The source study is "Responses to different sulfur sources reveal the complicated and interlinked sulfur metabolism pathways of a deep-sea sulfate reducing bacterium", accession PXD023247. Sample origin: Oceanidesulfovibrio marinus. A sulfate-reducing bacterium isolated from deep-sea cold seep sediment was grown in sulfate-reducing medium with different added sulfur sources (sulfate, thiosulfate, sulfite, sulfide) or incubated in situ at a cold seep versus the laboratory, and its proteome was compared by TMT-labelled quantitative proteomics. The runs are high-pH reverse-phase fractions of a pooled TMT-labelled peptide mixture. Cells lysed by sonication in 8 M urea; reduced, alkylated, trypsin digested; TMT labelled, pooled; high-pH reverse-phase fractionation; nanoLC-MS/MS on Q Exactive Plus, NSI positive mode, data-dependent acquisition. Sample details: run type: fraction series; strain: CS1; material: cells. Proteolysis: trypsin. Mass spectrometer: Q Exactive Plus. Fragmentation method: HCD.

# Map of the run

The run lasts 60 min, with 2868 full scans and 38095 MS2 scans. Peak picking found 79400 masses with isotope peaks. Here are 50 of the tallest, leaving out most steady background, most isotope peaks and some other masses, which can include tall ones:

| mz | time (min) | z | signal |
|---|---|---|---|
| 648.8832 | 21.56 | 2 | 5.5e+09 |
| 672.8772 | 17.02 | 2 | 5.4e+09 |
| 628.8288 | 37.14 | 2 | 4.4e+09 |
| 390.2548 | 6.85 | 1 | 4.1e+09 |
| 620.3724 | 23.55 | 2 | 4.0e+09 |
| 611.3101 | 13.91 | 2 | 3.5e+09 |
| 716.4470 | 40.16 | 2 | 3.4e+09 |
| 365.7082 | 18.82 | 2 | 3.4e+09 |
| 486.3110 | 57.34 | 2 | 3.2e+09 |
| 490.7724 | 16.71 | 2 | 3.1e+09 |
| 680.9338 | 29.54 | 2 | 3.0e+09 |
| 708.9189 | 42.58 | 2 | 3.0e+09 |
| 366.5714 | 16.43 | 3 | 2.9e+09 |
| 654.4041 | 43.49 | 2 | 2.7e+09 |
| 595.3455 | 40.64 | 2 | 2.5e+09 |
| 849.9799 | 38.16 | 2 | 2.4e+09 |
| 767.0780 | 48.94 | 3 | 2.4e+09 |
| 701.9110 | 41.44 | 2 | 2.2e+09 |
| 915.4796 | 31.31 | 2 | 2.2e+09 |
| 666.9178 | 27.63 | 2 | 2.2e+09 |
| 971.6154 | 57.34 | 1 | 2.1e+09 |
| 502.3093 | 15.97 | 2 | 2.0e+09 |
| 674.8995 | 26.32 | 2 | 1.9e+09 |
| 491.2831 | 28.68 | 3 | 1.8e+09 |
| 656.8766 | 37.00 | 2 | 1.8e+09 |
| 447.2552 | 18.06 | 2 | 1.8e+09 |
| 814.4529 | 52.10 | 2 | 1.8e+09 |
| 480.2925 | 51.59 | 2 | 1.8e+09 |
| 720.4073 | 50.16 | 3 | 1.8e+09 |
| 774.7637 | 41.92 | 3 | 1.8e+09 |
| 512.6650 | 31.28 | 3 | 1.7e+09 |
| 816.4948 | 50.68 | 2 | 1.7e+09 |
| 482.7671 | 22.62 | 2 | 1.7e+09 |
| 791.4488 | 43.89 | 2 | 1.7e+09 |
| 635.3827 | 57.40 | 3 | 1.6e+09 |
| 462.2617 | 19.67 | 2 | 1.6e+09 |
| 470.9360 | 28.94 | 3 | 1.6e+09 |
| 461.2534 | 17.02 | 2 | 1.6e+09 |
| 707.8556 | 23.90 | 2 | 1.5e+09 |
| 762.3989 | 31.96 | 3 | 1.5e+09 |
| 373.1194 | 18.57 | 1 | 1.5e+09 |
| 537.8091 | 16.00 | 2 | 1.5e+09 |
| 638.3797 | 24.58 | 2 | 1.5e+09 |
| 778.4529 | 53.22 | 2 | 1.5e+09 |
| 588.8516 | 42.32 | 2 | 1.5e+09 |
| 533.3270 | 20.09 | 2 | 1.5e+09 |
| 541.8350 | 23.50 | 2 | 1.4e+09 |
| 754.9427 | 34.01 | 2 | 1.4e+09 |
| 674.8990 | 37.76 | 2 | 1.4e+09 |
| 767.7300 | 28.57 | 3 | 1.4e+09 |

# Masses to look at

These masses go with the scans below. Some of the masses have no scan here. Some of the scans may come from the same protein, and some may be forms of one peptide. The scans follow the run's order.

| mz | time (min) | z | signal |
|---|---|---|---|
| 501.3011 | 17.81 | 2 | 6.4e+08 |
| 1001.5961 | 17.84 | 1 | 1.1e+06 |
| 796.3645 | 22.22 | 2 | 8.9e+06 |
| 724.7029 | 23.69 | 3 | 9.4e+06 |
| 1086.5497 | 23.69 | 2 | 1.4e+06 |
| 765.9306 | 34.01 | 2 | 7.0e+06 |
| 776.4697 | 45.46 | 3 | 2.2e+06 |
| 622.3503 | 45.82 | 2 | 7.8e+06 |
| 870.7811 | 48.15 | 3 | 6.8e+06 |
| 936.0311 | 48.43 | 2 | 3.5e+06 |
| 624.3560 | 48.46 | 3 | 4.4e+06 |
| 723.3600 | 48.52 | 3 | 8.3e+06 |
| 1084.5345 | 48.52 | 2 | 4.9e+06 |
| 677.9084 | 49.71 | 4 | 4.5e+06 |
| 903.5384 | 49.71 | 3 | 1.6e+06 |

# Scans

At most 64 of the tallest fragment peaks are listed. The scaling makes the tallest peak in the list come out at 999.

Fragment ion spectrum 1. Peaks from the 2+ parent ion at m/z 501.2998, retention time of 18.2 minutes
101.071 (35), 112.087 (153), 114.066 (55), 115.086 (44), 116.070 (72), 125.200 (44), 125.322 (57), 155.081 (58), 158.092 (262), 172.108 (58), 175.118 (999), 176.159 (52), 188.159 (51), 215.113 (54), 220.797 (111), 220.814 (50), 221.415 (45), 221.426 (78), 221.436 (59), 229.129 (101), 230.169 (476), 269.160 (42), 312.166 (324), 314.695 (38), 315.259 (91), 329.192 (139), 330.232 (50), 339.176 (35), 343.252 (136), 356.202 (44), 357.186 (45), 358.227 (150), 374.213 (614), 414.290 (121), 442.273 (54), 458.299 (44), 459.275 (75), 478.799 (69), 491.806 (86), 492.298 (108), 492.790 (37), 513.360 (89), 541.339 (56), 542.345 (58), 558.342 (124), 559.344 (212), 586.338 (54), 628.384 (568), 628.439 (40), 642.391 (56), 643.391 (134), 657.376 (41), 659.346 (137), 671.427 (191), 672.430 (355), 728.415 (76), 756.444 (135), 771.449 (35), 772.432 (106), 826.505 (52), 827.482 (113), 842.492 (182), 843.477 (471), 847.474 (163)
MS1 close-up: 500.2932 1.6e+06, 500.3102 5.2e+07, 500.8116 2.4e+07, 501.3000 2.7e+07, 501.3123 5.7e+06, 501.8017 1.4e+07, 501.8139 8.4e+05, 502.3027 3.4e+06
Suggested sequence: (tmt)-LAVDQAR, probability 0.99
Annotated peaks: 175.118 y1, 374.213 y3, 659.346 y6, 343.252 b1, 414.290 b2, 513.360 b3, 628.384 b4, 756.444 b5, 827.482 b6, 158.092 y1-17, 229.129 y2-17, 356.202 y3-18, 357.186 y3-17, 315.259 a1, 492.298 precursor-18^2, 492.790 precursor-17^2, 101.071 imm Q, 112.087 imm R-17, 230.169 whole tag
Further peaks fit a co-eluting peptide: (tmt)-QTVLPGR, charge 2, m/z 500.31; its peaks: 329.192 y3, 442.273 y4, 459.275 b2, 558.342 b3, 642.391 y6, 671.427 b4

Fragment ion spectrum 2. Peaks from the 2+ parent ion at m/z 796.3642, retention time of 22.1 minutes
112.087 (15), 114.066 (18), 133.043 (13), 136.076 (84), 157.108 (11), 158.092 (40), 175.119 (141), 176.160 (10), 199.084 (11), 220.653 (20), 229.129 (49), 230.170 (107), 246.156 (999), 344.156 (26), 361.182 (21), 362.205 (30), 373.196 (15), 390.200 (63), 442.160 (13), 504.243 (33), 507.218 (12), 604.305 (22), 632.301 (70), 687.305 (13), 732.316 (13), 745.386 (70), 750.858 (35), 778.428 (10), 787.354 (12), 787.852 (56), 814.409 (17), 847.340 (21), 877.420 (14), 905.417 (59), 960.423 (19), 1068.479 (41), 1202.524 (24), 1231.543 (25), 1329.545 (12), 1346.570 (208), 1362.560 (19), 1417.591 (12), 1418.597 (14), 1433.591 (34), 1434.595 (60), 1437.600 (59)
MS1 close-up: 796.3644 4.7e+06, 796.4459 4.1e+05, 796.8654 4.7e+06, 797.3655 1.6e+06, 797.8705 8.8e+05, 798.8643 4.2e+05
Suggested sequence: (tmt)-C(cam)NQLC(cam)YYDAR, probability 0.99
Annotated peaks: 175.119 y1, 246.156 y2, 361.182 y3, 687.305 y5, 344.156 y5^2, 847.340 y6, 960.423 y7, 1202.524 y9, 390.200 b1, 504.243 b2, 632.301 b3, 745.386 b4, 905.417 b5, 1068.479 b6, 1231.543 b7, 1346.570 b8, 157.108 y1-18, 158.092 y1-17, 229.129 y2-17, 507.218 y4-17, 1329.545 b8-17, 362.205 a1, 604.305 a3, 877.420 a5, 787.354 precursor-18^2, 787.852 precursor-17^2, 442.160 internal YYD, 112.087 imm R-17, 133.043 imm C(cam), 136.076 imm Y, 230.170 whole tag

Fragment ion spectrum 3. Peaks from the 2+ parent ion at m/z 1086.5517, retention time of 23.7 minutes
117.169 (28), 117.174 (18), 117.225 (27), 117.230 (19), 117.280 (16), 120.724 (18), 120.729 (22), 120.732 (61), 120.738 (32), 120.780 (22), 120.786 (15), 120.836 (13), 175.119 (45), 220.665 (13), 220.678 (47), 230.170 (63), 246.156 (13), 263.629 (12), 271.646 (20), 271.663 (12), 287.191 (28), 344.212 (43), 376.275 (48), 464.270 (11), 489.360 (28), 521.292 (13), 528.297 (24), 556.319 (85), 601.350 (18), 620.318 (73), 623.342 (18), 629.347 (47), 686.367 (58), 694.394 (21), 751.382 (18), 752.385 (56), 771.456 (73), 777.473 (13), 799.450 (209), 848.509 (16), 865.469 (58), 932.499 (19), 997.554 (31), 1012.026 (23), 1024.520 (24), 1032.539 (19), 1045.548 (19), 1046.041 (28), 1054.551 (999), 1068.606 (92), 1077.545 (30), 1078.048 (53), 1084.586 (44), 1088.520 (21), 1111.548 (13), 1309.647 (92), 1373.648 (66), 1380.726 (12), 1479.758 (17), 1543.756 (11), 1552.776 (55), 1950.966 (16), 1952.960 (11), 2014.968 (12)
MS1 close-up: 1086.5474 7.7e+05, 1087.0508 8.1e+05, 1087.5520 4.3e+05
Suggested sequence: (tmt)-GGPSTGLPTSPAQGDVQM(ox)AR, probability 0.99
Annotated peaks: 175.119 y1, 246.156 y2, 620.318 y5, 1088.520 y10, 1373.648 y13, 1543.756 y15, 287.191 b1, 344.212 b2, 528.297 b4, 629.347 b5, 686.367 b6, 799.450 b7, 997.554 b9, 1084.586 b10, 1380.726 b13, 1552.776 b15, 556.319 y5-64, 1024.520 y10-64, 1111.548 y11-64, 1309.647 y13-64, 1479.758 y15-64, 601.350 a5, 771.456 a7, 1054.551 precursor-64^2, 1077.545 precursor-18^2, 1078.048 precursor-17^2, 230.170 whole tag

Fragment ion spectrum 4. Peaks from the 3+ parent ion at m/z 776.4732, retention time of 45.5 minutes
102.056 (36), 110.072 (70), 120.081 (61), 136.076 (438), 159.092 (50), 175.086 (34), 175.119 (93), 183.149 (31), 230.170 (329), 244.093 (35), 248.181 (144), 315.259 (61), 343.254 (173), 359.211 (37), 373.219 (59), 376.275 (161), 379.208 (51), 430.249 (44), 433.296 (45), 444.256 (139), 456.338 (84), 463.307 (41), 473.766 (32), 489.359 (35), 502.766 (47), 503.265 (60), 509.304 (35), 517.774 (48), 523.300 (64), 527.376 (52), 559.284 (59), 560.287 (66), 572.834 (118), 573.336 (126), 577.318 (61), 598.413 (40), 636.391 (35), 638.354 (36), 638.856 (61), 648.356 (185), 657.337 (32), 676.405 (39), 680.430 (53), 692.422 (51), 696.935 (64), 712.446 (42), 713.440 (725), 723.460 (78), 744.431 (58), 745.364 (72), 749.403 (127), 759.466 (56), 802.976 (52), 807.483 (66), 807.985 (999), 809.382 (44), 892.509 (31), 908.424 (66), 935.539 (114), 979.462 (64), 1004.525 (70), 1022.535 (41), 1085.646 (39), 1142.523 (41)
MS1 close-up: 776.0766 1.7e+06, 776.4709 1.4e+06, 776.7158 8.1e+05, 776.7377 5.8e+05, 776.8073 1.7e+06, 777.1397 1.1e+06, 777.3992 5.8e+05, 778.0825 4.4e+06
Suggested sequence: (tmt)-ILAADPPQK(tmt)PDFLSK(tmt), probability 0.99
Annotated peaks: 376.275 y1, 463.307 y2, 723.460 y4, 935.539 y6, 759.466 y9^2, 807.985 y10^2, 343.254 b1, 456.338 b2, 527.376 b3, 598.413 b4, 713.440 b5, 696.935 b9^2, 802.976 b11^2, 892.509 y12-17^2, 315.259 a1, 680.430 internal PPQK(tmt), 120.081 imm F, 230.170 whole tag

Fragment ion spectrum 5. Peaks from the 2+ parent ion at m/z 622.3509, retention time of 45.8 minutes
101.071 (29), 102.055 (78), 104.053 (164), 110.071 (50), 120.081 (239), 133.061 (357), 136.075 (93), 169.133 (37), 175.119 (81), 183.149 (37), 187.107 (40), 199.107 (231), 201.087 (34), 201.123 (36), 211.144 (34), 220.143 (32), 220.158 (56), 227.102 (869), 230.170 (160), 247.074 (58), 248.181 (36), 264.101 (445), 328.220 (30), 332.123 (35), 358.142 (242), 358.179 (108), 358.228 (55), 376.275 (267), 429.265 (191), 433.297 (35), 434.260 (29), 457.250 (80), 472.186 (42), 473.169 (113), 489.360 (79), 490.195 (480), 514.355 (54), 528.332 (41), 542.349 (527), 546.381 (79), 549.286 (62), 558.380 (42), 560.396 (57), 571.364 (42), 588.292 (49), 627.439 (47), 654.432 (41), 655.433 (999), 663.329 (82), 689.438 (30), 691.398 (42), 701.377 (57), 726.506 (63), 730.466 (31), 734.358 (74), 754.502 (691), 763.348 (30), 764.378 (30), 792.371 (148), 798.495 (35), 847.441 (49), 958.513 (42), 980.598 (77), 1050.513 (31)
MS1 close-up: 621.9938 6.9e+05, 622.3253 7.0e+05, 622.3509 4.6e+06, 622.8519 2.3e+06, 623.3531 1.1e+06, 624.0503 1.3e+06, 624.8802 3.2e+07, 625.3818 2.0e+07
Suggested sequence: (tmt)-GAAILVPEMN, probability 0.99
Annotated peaks: 133.061 y1, 264.101 y2, 490.195 y4, 358.228 b2, 429.265 b3, 542.349 b4, 655.433 b5, 754.502 b6, 980.598 b8, 247.074 y2-17, 472.186 y4-18, 473.169 y4-17, 514.355 a4, 627.439 a5, 726.506 a6, 199.107 internal PE-28, 227.102 internal PE, 358.142 internal PEM, 102.055 imm E, 104.053 imm M, 230.170 whole tag

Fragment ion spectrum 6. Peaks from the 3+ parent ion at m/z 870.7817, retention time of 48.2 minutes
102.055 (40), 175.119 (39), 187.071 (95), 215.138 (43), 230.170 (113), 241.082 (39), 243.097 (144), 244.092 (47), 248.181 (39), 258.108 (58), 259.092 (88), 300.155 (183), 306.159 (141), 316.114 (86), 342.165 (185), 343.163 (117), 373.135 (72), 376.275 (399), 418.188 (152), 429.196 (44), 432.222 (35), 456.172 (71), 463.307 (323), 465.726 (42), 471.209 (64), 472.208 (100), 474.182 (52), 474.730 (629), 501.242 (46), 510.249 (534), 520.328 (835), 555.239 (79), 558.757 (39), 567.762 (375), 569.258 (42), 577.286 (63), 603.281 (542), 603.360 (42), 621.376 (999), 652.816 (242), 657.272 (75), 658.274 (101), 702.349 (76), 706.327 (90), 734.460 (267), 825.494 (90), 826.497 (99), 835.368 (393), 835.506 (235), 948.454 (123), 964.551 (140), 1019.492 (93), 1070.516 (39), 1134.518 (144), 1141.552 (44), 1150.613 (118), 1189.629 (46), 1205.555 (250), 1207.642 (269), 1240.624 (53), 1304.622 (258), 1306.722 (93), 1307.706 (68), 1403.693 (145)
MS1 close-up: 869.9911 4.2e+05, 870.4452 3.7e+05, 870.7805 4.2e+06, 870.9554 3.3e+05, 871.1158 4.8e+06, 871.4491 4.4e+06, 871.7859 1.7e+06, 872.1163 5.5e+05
Suggested sequence: (tmt)-M(ox)AEEELADAVVGGEETITGSK(tmt), probability 0.99
Annotated peaks: 376.275 y1, 463.307 y2, 520.328 y3, 621.376 y4, 734.460 y5, 835.506 y6, 964.551 y7, 1150.613 y9, 1207.642 y10, 577.286 b3, 706.327 b4, 835.368 b5, 948.454 b6, 1019.492 b7, 1134.518 b8, 1205.555 b9, 1304.622 b10, 1403.693 b11, 603.360 y4-18, 1189.629 y10-18, 1070.516 b8-64, 1141.552 b9-64, 1240.624 b10-64, 187.071 internal AD, 215.138 internal TI, 241.082 internal EE-18, 244.092 internal GGE, 258.108 internal ADA, 259.092 internal EE, 300.155 internal LAD, 316.114 internal GEE, 343.163 internal VGGE, 373.135 internal GGEE, 429.196 internal ELAD, 102.055 imm E, 230.170 whole tag

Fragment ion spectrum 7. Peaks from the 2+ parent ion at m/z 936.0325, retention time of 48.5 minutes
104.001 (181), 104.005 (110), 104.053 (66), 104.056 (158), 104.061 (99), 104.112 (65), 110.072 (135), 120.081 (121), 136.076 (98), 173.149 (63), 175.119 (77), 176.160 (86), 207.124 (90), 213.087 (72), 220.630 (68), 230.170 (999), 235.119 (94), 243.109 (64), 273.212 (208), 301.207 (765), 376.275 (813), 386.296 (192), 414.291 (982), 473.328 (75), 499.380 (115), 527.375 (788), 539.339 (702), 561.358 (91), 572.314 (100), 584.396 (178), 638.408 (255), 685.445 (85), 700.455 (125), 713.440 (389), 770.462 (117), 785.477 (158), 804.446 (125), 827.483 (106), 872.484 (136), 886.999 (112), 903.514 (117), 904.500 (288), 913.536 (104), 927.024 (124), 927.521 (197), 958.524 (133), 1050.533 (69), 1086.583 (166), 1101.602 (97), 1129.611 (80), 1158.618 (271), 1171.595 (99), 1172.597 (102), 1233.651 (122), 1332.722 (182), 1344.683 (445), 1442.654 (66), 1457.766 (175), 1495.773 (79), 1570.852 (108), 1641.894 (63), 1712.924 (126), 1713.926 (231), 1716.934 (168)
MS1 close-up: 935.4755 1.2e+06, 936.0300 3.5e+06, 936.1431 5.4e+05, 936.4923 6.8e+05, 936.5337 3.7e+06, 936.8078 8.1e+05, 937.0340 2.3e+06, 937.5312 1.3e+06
Suggested sequence: (tmt)-ALIGEGGMQFVYK(tmt), probability 0.99
Annotated peaks: 376.275 y1, 539.339 y2, 638.408 y3, 785.477 y4, 913.536 y5, 1101.602 y7, 1158.618 y8, 1344.683 y10, 1457.766 y11, 1570.852 y12, 301.207 b1, 414.291 b2, 527.375 b3, 584.396 b4, 713.440 b5, 770.462 b6, 827.483 b7, 958.524 b8, 1086.583 b9, 1233.651 b10, 1332.722 b11, 1495.773 b12, 273.212 a1, 386.296 a2, 499.380 a3, 685.445 a5, 927.024 precursor-18^2, 927.521 precursor-17^2, 104.053 imm M, 120.081 imm F, 136.076 imm Y, 230.170 whole tag

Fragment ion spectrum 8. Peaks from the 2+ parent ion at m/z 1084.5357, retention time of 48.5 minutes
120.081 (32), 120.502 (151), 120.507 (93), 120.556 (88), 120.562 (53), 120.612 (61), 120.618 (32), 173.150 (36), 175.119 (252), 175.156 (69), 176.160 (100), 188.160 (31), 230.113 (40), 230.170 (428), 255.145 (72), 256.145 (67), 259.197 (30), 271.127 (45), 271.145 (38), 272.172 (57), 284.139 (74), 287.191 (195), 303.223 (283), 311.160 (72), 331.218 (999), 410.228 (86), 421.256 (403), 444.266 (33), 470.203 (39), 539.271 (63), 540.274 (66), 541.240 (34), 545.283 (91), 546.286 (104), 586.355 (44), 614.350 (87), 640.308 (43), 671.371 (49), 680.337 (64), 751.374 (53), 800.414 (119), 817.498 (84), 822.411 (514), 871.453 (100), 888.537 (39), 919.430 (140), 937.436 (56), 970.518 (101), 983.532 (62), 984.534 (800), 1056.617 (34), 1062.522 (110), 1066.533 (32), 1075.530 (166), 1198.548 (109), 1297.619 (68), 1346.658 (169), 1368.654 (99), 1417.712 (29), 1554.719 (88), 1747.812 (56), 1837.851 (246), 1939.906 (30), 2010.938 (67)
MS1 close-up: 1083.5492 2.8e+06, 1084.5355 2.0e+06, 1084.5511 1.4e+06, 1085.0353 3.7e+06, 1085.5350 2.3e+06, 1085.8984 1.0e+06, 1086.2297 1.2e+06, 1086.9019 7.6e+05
Suggested sequence: (tmt)-TPWGEAVNFDAAGSDFVR, probability 0.99
Annotated peaks: 175.119 y1, 421.256 y3, 680.337 y6, 751.374 y7, 822.411 y8, 937.436 y9, 1198.548 y11, 1297.619 y12, 1368.654 y13, 1554.719 y15, 1837.851 y17, 919.430 y17^2, 331.218 b1, 614.350 b3, 671.371 b4, 800.414 b5, 871.453 b6, 970.518 b7, 1346.658 b10, 1747.812 b15, 640.308 y12-18^2, 303.223 a1, 586.355 a3, 1075.530 precursor-18^2, 256.145 internal PW-28, 284.139 internal PW, 470.203 internal PWGE, 541.240 internal PWGEA, 120.081 imm F, 230.170 whole tag

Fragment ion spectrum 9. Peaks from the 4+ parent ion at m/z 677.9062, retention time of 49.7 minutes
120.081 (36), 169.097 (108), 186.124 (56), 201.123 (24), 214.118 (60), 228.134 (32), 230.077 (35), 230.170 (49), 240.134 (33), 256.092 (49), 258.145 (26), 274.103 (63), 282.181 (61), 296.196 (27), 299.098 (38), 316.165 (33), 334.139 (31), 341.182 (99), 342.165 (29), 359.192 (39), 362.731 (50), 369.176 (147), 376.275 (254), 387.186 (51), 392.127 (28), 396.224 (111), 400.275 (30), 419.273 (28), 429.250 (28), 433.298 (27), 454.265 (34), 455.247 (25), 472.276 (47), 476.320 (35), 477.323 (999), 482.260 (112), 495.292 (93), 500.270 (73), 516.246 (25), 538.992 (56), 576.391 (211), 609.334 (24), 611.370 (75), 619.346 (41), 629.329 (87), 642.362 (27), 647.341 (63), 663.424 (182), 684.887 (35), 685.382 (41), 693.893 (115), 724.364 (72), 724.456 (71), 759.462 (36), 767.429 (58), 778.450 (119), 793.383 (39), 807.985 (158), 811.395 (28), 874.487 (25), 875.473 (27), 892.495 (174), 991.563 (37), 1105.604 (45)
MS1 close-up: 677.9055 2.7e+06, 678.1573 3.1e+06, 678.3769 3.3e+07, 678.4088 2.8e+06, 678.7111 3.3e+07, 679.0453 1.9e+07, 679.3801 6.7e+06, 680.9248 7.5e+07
Relative to scan 4, this peptide measures about 381.20 Da heavier. The peaks in common include scan 4's y1, y9^2 and y10^2. Shifted by that mass: scan 4's b1 to 724.456 (b5 here).
Suggested sequence: (tmt)-AVPNILAADPPQK(tmt)PDFLSK(tmt), probability 0.90
Annotated peaks: 376.275 y1, 576.391 y3, 759.462 y9^2, 807.985 y10^2, 538.992 y10^3, 400.275 b2, 611.370 b4, 724.456 b5, 892.495 y12-17^2, 120.081 imm F, 230.170 whole tag

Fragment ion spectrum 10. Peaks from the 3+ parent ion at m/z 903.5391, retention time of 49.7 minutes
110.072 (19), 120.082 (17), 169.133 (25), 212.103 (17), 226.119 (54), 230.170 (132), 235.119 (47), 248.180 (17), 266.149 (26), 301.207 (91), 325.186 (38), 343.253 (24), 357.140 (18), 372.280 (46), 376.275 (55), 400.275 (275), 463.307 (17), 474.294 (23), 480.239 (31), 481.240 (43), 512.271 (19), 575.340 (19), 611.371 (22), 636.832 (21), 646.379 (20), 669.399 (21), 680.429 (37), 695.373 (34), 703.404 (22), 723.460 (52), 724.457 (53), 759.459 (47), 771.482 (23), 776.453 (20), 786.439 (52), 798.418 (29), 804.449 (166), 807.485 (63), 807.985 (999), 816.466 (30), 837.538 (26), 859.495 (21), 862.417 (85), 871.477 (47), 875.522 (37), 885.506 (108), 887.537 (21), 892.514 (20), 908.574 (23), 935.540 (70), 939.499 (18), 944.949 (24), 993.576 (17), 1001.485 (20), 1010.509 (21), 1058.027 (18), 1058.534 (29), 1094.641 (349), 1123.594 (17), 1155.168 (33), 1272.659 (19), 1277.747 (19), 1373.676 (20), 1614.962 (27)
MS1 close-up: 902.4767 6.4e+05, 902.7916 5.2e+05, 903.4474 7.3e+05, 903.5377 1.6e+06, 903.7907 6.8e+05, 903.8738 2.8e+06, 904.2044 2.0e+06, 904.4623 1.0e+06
Same neutral mass as scan 9, at another charge and at about the same time. Shared peaks include that scan's b2, b4, b5, y1, y9^2 and y10^2.
Suggested sequence: (tmt)-AVPNILAADPPQK(tmt)PDFLSK(tmt), probability 0.99
Annotated peaks: 376.275 y1, 463.307 y2, 723.460 y4, 935.540 y6, 759.459 y9^2, 1614.962 y10, 807.985 y10^2, 1155.168 y17^2, 301.207 b1, 400.275 b2, 611.371 b4, 724.457 b5, 837.538 b6, 908.574 b7, 1094.641 b9, 887.537 b13^2, 993.576 b15^2, 372.280 a2, 212.103 internal PN, 226.119 internal PQ, 325.186 internal PNI, 680.429 internal PPQK(tmt), 892.514 internal PPQK(tmt)PD, 120.082 imm F, 230.170 whole tag

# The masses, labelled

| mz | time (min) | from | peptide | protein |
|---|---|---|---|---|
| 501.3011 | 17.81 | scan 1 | (tmt)-LAVDQAR | 2-oxoacid:acceptor oxidoreductase subunit alpha (A0A6P1ZJ53) |
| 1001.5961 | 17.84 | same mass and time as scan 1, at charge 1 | (tmt)-LAVDQAR | 2-oxoacid:acceptor oxidoreductase subunit alpha (A0A6P1ZJ53) |
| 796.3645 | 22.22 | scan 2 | (tmt)-C(cam)NQLC(cam)YYDAR | Serine/threonine protein kinase (A0ABX6NGU4) |
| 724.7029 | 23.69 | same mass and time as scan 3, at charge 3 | (tmt)-GGPSTGLPTSPAQGDVQM(ox)AR | 2-oxoacid:acceptor oxidoreductase subunit alpha (A0A6P1ZJ53) |
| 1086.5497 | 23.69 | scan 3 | (tmt)-GGPSTGLPTSPAQGDVQM(ox)AR | 2-oxoacid:acceptor oxidoreductase subunit alpha (A0A6P1ZJ53) |
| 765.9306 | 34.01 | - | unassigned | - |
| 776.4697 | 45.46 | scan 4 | (tmt)-ILAADPPQK(tmt)PDFLSK(tmt) | Serine/threonine protein kinase (A0ABX6NGU4) |
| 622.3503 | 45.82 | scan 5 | (tmt)-GAAILVPEMN | 2-oxoacid:acceptor oxidoreductase subunit alpha (A0A6P1ZJ53) |
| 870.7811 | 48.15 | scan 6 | (tmt)-M(ox)AEEELADAVVGGEETITGSK(tmt) | Serine/threonine protein kinase (A0ABX6NGU4) |
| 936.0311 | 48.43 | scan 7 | (tmt)-ALIGEGGMQFVYK(tmt) | Serine/threonine protein kinase (A0ABX6NGU4) |
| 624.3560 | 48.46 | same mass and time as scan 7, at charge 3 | (tmt)-ALIGEGGMQFVYK(tmt) | Serine/threonine protein kinase (A0ABX6NGU4) |
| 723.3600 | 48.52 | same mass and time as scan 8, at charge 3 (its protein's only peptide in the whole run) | (tmt)-TPWGEAVNFDAAGSDFVR | treZ (rests on one peptide) |
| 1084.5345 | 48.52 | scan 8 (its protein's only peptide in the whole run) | (tmt)-TPWGEAVNFDAAGSDFVR | treZ (rests on one peptide) |
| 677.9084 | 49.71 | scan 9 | (tmt)-AVPNILAADPPQK(tmt)PDFLSK(tmt) | Serine/threonine protein kinase (A0ABX6NGU4) |
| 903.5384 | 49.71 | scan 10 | (tmt)-AVPNILAADPPQK(tmt)PDFLSK(tmt) | Serine/threonine protein kinase (A0ABX6NGU4) |

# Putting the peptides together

- Scans 1, 3 and 5: 3 peptides of 2-oxoacid:acceptor oxidoreductase subunit alpha (DQK91_11445, A0A6P1ZJ53). These scans cover residues 116-135, 298-304 and 333-342 of its 383 residues.
- Scans 2, 4, 6, 7, 9 and 10: 5 peptides of Serine/threonine protein kinase (E8L03_11370, A0ABX6NGU4). These scans cover residues 19-31, 161-181, 230-248 and 284-293 of its 362 residues.